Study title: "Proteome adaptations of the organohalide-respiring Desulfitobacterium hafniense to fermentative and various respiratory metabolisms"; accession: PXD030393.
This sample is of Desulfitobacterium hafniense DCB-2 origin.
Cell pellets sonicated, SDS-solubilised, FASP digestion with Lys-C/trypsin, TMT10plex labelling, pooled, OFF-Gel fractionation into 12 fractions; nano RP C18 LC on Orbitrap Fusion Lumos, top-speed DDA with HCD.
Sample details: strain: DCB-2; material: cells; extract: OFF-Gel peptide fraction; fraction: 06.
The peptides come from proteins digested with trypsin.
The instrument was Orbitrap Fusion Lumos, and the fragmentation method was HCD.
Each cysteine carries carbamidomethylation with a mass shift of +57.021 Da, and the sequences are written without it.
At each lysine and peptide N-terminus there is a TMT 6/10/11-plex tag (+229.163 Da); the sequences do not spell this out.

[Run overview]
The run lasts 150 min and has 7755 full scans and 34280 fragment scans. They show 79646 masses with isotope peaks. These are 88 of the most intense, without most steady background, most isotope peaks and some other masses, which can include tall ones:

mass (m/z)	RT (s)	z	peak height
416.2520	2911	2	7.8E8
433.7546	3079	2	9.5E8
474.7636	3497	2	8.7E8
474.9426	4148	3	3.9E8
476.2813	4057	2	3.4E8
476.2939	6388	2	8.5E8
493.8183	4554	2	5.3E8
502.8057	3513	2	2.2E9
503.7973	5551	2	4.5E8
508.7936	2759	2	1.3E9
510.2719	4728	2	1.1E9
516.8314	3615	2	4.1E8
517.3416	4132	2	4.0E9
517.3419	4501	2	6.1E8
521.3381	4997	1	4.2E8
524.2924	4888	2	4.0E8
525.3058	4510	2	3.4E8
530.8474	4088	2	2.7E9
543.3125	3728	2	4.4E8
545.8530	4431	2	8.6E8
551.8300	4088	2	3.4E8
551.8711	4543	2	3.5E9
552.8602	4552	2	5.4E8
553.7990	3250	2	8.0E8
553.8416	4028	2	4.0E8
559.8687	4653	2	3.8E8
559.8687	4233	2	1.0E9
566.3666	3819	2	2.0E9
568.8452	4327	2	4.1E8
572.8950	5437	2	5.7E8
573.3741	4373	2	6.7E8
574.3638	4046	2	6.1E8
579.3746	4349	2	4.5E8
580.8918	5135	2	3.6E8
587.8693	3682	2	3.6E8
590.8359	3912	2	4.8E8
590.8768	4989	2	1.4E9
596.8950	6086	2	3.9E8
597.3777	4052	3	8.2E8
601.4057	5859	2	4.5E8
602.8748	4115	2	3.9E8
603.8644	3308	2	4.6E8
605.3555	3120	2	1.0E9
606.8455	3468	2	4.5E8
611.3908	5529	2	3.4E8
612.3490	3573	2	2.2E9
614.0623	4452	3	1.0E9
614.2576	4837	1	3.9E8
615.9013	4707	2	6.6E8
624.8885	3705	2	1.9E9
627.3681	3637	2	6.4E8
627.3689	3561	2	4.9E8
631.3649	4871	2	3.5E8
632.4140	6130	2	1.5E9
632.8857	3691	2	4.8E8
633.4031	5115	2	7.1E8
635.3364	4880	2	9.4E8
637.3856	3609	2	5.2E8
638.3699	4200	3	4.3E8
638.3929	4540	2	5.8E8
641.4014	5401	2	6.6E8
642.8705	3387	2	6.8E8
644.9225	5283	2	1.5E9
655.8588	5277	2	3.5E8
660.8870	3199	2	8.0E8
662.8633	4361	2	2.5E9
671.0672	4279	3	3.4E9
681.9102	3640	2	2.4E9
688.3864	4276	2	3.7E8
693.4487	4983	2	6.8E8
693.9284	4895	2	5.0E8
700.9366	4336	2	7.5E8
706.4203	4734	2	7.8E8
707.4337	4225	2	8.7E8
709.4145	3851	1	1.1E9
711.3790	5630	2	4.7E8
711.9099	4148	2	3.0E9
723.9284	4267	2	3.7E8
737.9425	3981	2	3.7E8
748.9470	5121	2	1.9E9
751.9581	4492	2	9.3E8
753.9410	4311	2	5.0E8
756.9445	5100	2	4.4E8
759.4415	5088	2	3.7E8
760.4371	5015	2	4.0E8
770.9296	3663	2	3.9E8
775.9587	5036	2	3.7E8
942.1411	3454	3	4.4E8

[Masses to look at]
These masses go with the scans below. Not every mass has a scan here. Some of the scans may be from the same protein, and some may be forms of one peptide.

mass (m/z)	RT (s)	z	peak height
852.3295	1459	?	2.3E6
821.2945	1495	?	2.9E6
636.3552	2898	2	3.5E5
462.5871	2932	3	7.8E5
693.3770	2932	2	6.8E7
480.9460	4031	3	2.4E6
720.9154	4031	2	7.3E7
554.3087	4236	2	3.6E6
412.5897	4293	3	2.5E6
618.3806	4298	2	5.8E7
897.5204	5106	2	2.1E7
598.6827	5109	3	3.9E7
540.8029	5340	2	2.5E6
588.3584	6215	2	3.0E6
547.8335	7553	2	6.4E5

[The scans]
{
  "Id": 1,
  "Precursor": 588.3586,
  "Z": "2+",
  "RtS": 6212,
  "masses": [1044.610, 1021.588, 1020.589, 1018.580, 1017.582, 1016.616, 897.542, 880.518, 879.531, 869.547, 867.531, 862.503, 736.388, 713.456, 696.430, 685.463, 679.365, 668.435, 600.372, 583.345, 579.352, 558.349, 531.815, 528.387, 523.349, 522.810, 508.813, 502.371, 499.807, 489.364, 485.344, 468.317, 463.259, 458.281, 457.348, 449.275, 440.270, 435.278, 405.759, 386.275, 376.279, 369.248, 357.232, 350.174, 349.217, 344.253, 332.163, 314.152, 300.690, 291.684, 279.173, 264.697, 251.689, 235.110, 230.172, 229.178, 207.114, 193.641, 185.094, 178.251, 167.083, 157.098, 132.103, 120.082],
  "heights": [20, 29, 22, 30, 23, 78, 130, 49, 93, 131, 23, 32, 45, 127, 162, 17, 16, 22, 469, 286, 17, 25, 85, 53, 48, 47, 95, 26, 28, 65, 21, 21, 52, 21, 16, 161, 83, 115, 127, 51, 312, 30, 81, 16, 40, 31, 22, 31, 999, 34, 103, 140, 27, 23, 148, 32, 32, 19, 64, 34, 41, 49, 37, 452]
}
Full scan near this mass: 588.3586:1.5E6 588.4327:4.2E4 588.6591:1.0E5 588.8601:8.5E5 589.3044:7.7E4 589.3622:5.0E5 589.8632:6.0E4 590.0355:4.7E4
Rank 1: RVDIPSFL
Confidence: 99%
Protein: Small ribosomal subunit protein uS4 (rpsD, B8G1Z3)
Fragment assignments:
| m/z | ion |
|---|---|
| 120.082 | imm F |
| 132.103 | y1 |
| 157.098 | internal-PS-28 |
| 167.083 | internal-PS-18 |
| 185.094 | internal-PS |
| 207.114 | internal-SF-28 |
| 230.172 | tag ion |
| 235.110 | internal-SF |
| 279.173 | y2 |
| 314.152 | internal-PSF-18 |
| 332.163 | internal-PSF |
| 357.232 | b4^2+ |
| 386.275 | b1 |
| 405.759 | b5^2+ |
| 440.270 | b6-18^2+ |
| 449.275 | b6^2+ |
| 457.348 | a2 |
| 463.259 | y4 |
| 468.317 | b2-17 |
| 485.344 | b2 |
| 522.810 | b7^2+ |
| 579.352 | precursor-18^2+ |
| 583.345 | b3-17 |
| 600.372 | b3 |
| 685.463 | a4 |
| 696.430 | b4-17 |
| 713.456 | b4 |
| 869.547 | a6 |
| 879.531 | b6-18 |
| 880.518 | b6-17 |
| 897.542 | b6 |
| 1016.616 | a7 |
| 1044.610 | b7 |

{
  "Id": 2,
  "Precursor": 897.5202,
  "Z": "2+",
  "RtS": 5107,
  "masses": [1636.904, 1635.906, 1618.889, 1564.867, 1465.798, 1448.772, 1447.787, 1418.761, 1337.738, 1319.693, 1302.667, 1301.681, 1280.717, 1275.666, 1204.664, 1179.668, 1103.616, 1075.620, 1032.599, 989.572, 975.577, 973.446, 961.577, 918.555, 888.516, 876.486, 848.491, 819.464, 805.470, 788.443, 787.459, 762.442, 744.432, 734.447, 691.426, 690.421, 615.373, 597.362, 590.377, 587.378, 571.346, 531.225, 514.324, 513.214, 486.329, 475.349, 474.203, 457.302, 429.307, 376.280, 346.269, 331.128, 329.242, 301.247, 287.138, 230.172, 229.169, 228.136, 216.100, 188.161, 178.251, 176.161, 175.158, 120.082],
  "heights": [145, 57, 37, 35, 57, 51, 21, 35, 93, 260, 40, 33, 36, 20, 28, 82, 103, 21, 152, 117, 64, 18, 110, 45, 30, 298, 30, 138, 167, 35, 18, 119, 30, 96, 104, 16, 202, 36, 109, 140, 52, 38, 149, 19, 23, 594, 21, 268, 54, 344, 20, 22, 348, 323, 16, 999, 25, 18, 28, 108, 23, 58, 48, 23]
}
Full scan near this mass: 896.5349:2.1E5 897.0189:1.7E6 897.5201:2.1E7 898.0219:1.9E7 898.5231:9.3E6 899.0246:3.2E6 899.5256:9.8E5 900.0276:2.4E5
Rank 1: VQGTFGGINTDVK
Confidence: 99%
Protein: Urocanate reductase (Dhaf_3960, B8FSI5)
Fragment assignments:
| m/z | ion |
|---|---|
| 120.082 | imm F |
| 216.100 | internal-NT |
| 228.136 | internal-IN |
| 230.172 | tag ion |
| 287.138 | internal-QGT |
| 301.247 | a1 |
| 329.242 | b1 |
| 331.128 | internal-NTD |
| 376.280 | y1 |
| 429.307 | a2 |
| 457.302 | b2 |
| 475.349 | y2 |
| 486.329 | a3 |
| 514.324 | b3 |
| 587.378 | a4 |
| 590.377 | y3 |
| 597.362 | b4-18 |
| 615.373 | b4 |
| 691.426 | y4 |
| 734.447 | a5 |
| 744.432 | b5-18 |
| 762.442 | b5 |
| 787.459 | y5-18 |
| 788.443 | y5-17 |
| 805.470 | y5 |
| 819.464 | b6 |
| 848.491 | a7 |
| 876.486 | b7 |
| 888.516 | precursor-18^2+ |
| 918.555 | y6 |
| 961.577 | a8 |
| 975.577 | y7 |
| 989.572 | b8 |
| 1032.599 | y8 |
| 1075.620 | a9 |
| 1103.616 | b9 |
| 1179.668 | y9 |
| 1204.664 | b10 |
| 1280.717 | y10 |
| 1301.681 | b11-18 |
| 1302.667 | b11-17 |
| 1319.693 | b11 |
| 1337.738 | y11 |
| 1418.761 | b12 |
| 1447.787 | y12-18 |
| 1448.772 | y12-17 |
| 1465.798 | y12 |

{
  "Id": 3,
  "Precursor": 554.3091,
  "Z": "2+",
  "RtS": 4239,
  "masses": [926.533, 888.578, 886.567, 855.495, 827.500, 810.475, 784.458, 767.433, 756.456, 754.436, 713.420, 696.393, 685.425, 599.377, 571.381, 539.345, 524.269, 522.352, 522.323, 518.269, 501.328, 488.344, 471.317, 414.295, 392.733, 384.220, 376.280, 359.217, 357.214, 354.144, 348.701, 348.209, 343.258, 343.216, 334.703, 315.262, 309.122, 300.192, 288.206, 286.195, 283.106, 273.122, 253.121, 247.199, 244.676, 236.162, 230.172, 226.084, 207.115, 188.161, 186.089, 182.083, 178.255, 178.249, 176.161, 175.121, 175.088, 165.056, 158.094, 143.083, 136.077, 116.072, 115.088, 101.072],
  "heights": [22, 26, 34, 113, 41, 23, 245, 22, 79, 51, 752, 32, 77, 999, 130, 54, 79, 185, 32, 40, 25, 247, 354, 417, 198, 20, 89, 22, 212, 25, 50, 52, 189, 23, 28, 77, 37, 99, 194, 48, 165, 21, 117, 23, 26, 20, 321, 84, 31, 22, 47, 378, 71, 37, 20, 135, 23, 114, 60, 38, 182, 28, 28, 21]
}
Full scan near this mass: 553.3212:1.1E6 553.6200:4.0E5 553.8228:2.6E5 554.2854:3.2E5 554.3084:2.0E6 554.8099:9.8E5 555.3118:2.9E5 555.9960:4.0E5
Rank 1: IAGQNAAAY
Confidence: 99%
Protein: Urocanate reductase (Dhaf_3960, B8FSI5)
Fragment assignments:
| m/z | ion |
|---|---|
| 101.072 | imm Q |
| 115.088 | internal-AA-28 |
| 136.077 | imm Y |
| 143.083 | internal-AA |
| 158.094 | internal-GQ-28 |
| 182.083 | y1 |
| 186.089 | internal-GQ |
| 230.172 | tag ion |
| 253.121 | y2 |
| 315.262 | a1 |
| 343.258 | b1 |
| 414.295 | b2 |
| 471.317 | b3 |
| 571.381 | a4 |
| 599.377 | b4 |
| 685.425 | a5 |
| 696.393 | b5-17 |
| 713.420 | b5 |
| 767.433 | b6-17 |
| 784.458 | b6 |
| 827.500 | a7 |
| 855.495 | b7 |
| 926.533 | b8 |

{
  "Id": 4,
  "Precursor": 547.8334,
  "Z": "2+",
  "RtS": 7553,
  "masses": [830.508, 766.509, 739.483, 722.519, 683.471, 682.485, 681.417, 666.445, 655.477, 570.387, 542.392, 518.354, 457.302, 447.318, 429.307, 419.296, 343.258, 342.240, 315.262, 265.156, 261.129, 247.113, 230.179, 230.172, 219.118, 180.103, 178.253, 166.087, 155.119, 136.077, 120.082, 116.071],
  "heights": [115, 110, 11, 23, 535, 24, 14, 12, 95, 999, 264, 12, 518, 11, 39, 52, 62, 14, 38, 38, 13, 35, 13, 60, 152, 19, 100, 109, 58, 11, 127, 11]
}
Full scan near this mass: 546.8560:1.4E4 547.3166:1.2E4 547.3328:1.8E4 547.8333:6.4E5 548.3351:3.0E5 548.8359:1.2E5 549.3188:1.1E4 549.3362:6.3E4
Rank 1: LNLIM[Oxidation]VF
Confidence: 99%
Protein: Bifunctional purine biosynthesis protein PurH (purH, B8FP05)
Fragment assignments:
| m/z | ion |
|---|---|
| 120.082 | imm F |
| 166.087 | y1 |
| 219.118 | internal-M[Oxidation]V-28 |
| 230.172 | tag ion |
| 247.113 | internal-M[Oxidation]V |
| 261.129 | internal-IM[Oxidation] |
| 265.156 | y2 |
| 315.262 | a1 |
| 343.258 | b1 |
| 429.307 | a2 |
| 457.302 | b2 |
| 542.392 | a3 |
| 570.387 | b3 |
| 655.477 | a4 |
| 666.445 | b4-17 |
| 683.471 | b4 |
| 766.509 | b5-64 |
| 830.508 | b5 |

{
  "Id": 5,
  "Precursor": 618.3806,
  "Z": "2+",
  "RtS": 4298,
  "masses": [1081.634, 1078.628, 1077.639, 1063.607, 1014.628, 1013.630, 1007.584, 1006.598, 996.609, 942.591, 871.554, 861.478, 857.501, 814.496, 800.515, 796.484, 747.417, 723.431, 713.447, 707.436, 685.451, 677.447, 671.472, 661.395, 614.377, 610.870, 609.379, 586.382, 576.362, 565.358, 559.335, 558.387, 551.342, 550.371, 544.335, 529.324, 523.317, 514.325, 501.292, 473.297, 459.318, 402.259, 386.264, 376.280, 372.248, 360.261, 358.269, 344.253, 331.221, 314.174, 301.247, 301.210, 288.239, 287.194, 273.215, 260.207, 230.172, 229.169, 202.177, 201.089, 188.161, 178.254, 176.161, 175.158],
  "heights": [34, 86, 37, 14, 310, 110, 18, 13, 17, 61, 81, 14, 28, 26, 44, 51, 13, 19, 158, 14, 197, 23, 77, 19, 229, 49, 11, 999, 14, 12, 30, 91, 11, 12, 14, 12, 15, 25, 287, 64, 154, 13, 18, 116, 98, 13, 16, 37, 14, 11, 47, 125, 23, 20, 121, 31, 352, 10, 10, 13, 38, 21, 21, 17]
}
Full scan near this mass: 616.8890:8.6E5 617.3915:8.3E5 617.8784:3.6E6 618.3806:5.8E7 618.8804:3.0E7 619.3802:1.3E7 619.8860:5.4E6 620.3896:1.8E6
Rank 1: AAELVM[Oxidation]K
Confidence: 99%
Protein: Urocanate reductase (Dhaf_3960, B8FSI5)
Fragment assignments:
| m/z | ion |
|---|---|
| 230.172 | tag ion |
| 273.215 | a1 |
| 301.210 | b1 |
| 314.174 | internal-AEL |
| 344.253 | a2 |
| 358.269 | y1-18 |
| 372.248 | b2 |
| 376.280 | y1 |
| 459.318 | y2-64 |
| 473.297 | a3 |
| 501.292 | b3 |
| 523.317 | y2 |
| 558.387 | y3-64 |
| 586.382 | a4 |
| 609.379 | precursor-18^2+ |
| 614.377 | b4 |
| 671.472 | y4-64 |
| 685.451 | a5 |
| 713.447 | b5 |
| 796.484 | b6-64 |
| 800.515 | y5-64 |
| 871.554 | y6-64 |
Likely interfering peptide: GVQFAEK/2 at m/z 618.88, with b2 386.264, b3 514.325, y3 576.362, b4 661.395, y4 723.431, b6 861.478

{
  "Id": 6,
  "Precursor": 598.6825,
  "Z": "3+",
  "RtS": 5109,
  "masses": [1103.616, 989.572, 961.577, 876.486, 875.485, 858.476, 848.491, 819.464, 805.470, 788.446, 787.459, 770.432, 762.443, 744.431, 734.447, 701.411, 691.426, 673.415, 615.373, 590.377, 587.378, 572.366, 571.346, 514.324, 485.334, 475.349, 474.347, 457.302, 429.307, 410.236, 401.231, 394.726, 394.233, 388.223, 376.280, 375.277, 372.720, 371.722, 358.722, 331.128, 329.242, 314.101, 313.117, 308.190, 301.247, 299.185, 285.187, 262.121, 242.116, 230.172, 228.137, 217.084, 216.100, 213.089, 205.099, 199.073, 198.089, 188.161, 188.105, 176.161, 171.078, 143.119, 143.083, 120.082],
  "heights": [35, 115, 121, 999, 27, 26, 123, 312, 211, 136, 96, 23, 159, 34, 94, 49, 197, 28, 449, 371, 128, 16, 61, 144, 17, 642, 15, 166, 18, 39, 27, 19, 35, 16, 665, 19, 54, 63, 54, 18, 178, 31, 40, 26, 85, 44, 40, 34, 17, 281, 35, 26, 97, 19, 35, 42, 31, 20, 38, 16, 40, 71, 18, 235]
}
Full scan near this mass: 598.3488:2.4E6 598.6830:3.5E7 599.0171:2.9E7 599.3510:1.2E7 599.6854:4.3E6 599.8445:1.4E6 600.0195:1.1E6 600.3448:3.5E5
The same neutral mass as scan 2, at another charge and at about the same time. The peaks in common include scan 2's b7, b8, b9, y1, y2, y3, y4 and y5.
Rank 1: VQGTFGGINTDVK
Confidence: 99%
Protein: Urocanate reductase (Dhaf_3960, B8FSI5)
Fragment assignments:
| m/z | ion |
|---|---|
| 120.082 | imm F |
| 188.105 | internal-NT-28 |
| 198.089 | internal-NT-18 |
| 199.073 | internal-TD-18 |
| 205.099 | internal-FG |
| 216.100 | internal-NT |
| 217.084 | internal-TD |
| 228.137 | internal-IN |
| 230.172 | tag ion |
| 262.121 | internal-FGG |
| 301.247 | a1 |
| 313.117 | internal-NTD-18 |
| 329.242 | b1 |
| 331.128 | internal-NTD |
| 376.280 | y1 |
| 394.233 | y5-18^2+ |
| 394.726 | y5-17^2+ |
| 429.307 | a2 |
| 457.302 | b2 |
| 475.349 | y2 |
| 514.324 | b3 |
| 572.366 | y3-18 |
| 587.378 | a4 |
| 590.377 | y3 |
| 615.373 | b4 |
| 673.415 | y4-18 |
| 691.426 | y4 |
| 734.447 | a5 |
| 744.431 | b5-18 |
| 762.443 | b5 |
| 787.459 | y5-18 |
| 788.446 | y5-17 |
| 805.470 | y5 |
| 819.464 | b6 |
| 848.491 | a7 |
| 858.476 | b7-18 |
| 876.486 | b7 |
| 961.577 | a8 |
| 989.572 | b8 |
| 1103.616 | b9 |

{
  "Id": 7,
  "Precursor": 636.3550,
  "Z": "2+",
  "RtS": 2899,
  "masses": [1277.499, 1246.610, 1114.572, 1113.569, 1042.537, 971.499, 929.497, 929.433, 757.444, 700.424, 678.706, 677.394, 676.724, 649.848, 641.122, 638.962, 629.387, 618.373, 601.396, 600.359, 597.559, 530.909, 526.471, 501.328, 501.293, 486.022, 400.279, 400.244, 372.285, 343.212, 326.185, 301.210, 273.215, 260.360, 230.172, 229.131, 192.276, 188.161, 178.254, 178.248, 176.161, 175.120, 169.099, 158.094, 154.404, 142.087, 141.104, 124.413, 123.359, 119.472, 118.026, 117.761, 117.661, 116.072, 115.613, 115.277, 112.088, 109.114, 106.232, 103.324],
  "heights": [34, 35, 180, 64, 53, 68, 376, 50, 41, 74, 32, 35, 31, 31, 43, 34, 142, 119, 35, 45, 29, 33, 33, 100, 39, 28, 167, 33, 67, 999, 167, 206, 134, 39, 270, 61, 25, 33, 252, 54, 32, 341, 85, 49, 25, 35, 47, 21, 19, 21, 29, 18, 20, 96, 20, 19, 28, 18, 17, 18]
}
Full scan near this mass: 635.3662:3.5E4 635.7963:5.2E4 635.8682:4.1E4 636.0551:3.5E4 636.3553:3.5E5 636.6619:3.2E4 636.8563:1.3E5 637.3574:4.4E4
Rank 1: AVTQAGGDPAR
Confidence: 99%
Protein: Urocanate reductase (Dhaf_3960, B8FSI5)
Fragment assignments:
| m/z | ion |
|---|---|
| 112.088 | imm R-17 |
| 141.104 | internal-PA-28 |
| 158.094 | y1-17 |
| 169.099 | internal-PA |
| 175.120 | y1 |
| 229.131 | y2-17 |
| 230.172 | tag ion |
| 273.215 | a1 |
| 301.210 | b1 |
| 326.185 | y3-17 |
| 343.212 | y3 |
| 372.285 | a2 |
| 400.279 | b2 |
| 501.328 | b3 |
| 601.396 | a4 |
| 629.387 | b4 |
| 700.424 | b5 |
| 757.444 | b6 |
| 929.497 | b8 |
| 971.499 | y10 |

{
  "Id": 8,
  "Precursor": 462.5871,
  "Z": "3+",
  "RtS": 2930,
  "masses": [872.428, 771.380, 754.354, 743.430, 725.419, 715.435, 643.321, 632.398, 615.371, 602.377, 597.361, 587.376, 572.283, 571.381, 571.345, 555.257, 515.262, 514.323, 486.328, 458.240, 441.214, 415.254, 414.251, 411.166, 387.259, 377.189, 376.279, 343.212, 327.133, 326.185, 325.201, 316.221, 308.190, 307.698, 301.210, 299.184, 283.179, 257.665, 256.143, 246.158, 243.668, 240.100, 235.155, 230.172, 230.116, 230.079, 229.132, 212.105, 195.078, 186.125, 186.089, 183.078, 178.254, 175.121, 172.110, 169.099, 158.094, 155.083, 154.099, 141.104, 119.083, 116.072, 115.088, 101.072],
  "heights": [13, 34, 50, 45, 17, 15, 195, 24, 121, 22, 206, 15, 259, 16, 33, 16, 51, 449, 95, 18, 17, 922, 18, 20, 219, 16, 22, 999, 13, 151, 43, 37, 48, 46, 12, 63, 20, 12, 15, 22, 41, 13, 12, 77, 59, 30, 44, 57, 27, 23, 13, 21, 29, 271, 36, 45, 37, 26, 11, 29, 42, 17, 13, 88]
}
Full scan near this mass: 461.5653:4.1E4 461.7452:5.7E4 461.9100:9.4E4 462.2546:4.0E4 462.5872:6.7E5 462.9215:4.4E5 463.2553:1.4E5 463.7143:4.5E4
Against scan 7, this peptide measures about 114.04 Da heavier. The peaks in common include that scan's y1 and y3. Moved by the same mass: scan 7's b1 to 415.254 (b2 here), b2 to 514.323 (b3 here), b3 to 615.371 (b4 here), b4 to 743.430 (b5 here).
Rank 1: NAVTQAGGDPAR
Confidence: 99%
Protein: Urocanate reductase (Dhaf_3960, B8FSI5)
Fragment assignments:
| m/z | ion |
|---|---|
| 101.072 | imm Q |
| 141.104 | internal-PA-28 |
| 158.094 | y1-17 |
| 169.099 | internal-PA |
| 172.110 | y3^2+ |
| 175.121 | y1 |
| 186.089 | internal-AGG |
| 212.105 | internal-TQ-18 |
| 229.132 | y2-17 |
| 230.079 | internal-GGD |
| 230.116 | internal-TQ |
| 230.172 | tag ion |
| 246.158 | y2 |
| 316.221 | a1 |
| 325.201 | y3-18 |
| 326.185 | y3-17 |
| 327.133 | internal-GGDP |
| 343.212 | y3 |
| 377.189 | y8-18^2+ |
| 387.259 | a2 |
| 415.254 | b2 |
| 441.214 | y4-17 |
| 458.240 | y4 |
| 486.328 | a3 |
| 514.323 | b3 |
| 515.262 | y5 |
| 555.257 | y6-17 |
| 572.283 | y6 |
| 587.376 | a4 |
| 597.361 | b4-18 |
| 615.371 | b4 |
| 643.321 | y7 |
| 715.435 | a5 |
| 725.419 | b5-18 |
| 743.430 | b5 |
| 754.354 | y8-17 |
| 771.380 | y8 |
| 872.428 | y9 |

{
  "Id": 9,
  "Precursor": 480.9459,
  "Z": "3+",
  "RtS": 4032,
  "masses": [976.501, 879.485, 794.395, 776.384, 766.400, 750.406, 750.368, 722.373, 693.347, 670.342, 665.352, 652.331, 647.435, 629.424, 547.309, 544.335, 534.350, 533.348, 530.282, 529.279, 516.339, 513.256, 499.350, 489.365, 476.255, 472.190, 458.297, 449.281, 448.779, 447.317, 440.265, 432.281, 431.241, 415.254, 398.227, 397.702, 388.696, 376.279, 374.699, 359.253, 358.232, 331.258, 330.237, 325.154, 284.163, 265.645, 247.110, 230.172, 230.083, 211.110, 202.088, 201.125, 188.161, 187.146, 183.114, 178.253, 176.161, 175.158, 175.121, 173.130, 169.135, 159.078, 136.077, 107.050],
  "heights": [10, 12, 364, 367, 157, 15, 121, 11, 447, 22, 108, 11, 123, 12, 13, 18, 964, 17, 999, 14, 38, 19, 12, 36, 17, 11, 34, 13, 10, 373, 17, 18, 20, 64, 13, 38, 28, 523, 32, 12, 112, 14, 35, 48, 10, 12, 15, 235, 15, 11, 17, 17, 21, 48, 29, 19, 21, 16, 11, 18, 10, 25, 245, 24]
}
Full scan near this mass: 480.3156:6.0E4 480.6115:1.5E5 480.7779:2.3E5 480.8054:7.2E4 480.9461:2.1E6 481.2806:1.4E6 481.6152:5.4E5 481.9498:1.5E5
Rank 1: QGDYTISAK
Confidence: 99%
Protein: Urocanate reductase (Dhaf_3960, B8FSI5)
Fragment assignments:
| m/z | ion |
|---|---|
| 136.077 | imm Y |
| 159.078 | internal-SA |
| 173.130 | internal-IS-28 |
| 183.114 | internal-IS-18 |
| 201.125 | internal-IS |
| 230.172 | tag ion |
| 330.237 | a1 |
| 358.232 | b1 |
| 359.253 | y1-17 |
| 376.279 | y1 |
| 398.227 | b2-17 |
| 415.254 | b2 |
| 447.317 | y2 |
| 513.256 | b3-17 |
| 516.339 | y3-18 |
| 530.282 | b3 |
| 534.350 | y3 |
| 629.424 | y4-18 |
| 647.435 | y4 |
| 665.352 | a4 |
| 693.347 | b4 |
| 766.400 | a5 |
| 776.384 | b5-18 |
| 794.395 | b5 |
| 976.501 | b7-18 |

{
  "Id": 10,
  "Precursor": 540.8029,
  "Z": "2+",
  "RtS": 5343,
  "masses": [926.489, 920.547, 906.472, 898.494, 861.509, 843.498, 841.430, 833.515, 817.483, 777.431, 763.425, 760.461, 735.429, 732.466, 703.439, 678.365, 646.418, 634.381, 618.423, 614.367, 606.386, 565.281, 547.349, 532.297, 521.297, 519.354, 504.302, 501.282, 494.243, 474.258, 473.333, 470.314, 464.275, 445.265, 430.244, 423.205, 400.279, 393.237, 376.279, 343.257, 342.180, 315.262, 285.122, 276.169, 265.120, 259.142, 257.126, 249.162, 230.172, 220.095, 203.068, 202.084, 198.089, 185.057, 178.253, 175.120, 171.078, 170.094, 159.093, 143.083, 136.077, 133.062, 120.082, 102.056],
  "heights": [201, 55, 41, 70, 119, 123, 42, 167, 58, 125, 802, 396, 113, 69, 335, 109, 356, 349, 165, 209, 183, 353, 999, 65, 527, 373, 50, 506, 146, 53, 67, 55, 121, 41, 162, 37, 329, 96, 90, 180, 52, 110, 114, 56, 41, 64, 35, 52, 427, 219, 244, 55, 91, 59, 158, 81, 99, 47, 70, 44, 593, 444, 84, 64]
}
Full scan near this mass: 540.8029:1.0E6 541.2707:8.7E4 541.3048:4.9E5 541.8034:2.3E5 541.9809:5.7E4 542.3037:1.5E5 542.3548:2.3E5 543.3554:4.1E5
Rank 1: LGFVGGTSN
Confidence: 99%
Protein: Urocanate reductase (Dhaf_3960, B8FSI5)
Fragment assignments:
| m/z | ion |
|---|---|
| 120.082 | imm F |
| 133.062 | y1 |
| 202.084 | y2-18 |
| 203.068 | y2-17 |
| 220.095 | y2 |
| 230.172 | tag ion |
| 315.262 | a1 |
| 343.257 | b1 |
| 400.279 | b2 |
| 519.354 | a3 |
| 547.349 | b3 |
| 618.423 | a4 |
| 646.418 | b4 |
| 703.439 | b5 |
| 732.466 | a6 |
| 760.461 | b6 |
| 833.515 | a7 |
| 843.498 | b7-18 |
| 861.509 | b7 |

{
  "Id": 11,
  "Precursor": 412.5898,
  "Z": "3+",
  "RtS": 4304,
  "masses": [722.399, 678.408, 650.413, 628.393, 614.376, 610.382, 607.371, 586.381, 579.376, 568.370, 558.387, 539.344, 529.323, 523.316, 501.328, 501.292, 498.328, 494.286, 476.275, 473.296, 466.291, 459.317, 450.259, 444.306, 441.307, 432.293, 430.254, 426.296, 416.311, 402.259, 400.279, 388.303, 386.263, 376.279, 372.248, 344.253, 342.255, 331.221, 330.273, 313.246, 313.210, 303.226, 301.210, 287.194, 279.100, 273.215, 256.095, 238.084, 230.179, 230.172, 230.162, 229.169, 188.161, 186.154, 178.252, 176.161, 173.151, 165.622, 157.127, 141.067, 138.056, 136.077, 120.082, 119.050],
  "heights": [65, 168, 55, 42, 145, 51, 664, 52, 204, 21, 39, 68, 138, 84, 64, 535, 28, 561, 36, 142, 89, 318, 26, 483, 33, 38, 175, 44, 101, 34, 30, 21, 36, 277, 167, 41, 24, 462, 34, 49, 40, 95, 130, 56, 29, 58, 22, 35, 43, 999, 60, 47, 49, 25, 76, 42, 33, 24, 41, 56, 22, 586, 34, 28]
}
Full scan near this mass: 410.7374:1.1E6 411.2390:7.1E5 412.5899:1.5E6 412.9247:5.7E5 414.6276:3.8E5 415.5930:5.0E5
The same neutral mass as scan 5, in a different charge state and at about the same time. The peaks in common include that scan's b1, b2, b3, b4, y1 and y2.
Rank 1: AAELVM[Oxidation]K
Confidence: 98%
Protein: Urocanate reductase (Dhaf_3960, B8FSI5)
Fragment assignments:
| m/z | ion |
|---|---|
| 230.172 | tag ion |
| 273.215 | a1 |
| 301.210 | b1 |
| 344.253 | a2 |
| 372.248 | b2 |
| 376.279 | y1 |
| 459.317 | y2-64 |
| 473.296 | a3 |
| 501.292 | b3 |
| 523.316 | y2 |
| 558.387 | y3-64 |
| 586.381 | a4 |
| 614.376 | b4 |

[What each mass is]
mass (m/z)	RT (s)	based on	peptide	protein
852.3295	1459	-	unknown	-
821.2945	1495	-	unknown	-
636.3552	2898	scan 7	AVTQAGGDPAR	Urocanate reductase (B8FSI5)
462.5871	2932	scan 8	NAVTQAGGDPAR	Urocanate reductase (B8FSI5)
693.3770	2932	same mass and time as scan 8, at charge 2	NAVTQAGGDPAR	Urocanate reductase (B8FSI5)
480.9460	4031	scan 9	QGDYTISAK	Urocanate reductase (B8FSI5)
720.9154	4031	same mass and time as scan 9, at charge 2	QGDYTISAK	Urocanate reductase (B8FSI5)
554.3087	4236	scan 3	IAGQNAAAY	Urocanate reductase (B8FSI5)
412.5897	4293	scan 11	AAELVM[Oxidation]K	Urocanate reductase (B8FSI5)
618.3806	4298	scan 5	AAELVM[Oxidation]K	Urocanate reductase (B8FSI5)
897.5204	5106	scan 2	VQGTFGGINTDVK	Urocanate reductase (B8FSI5)
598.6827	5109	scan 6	VQGTFGGINTDVK	Urocanate reductase (B8FSI5)
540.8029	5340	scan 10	LGFVGGTSN	Urocanate reductase (B8FSI5)
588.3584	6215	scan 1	RVDIPSFL	rpsD
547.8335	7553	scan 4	LNLIM[Oxidation]VF	purH

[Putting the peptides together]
- Scans 2, 3, 5, 6, 7, 8, 9, 10 and 11: 7 peptides of Urocanate reductase (Dhaf_3960, B8FSI5). These scans cover residues 120-131, 178-186, 292-298, 311-319, 515-527 and 567-575 of its 577 residues.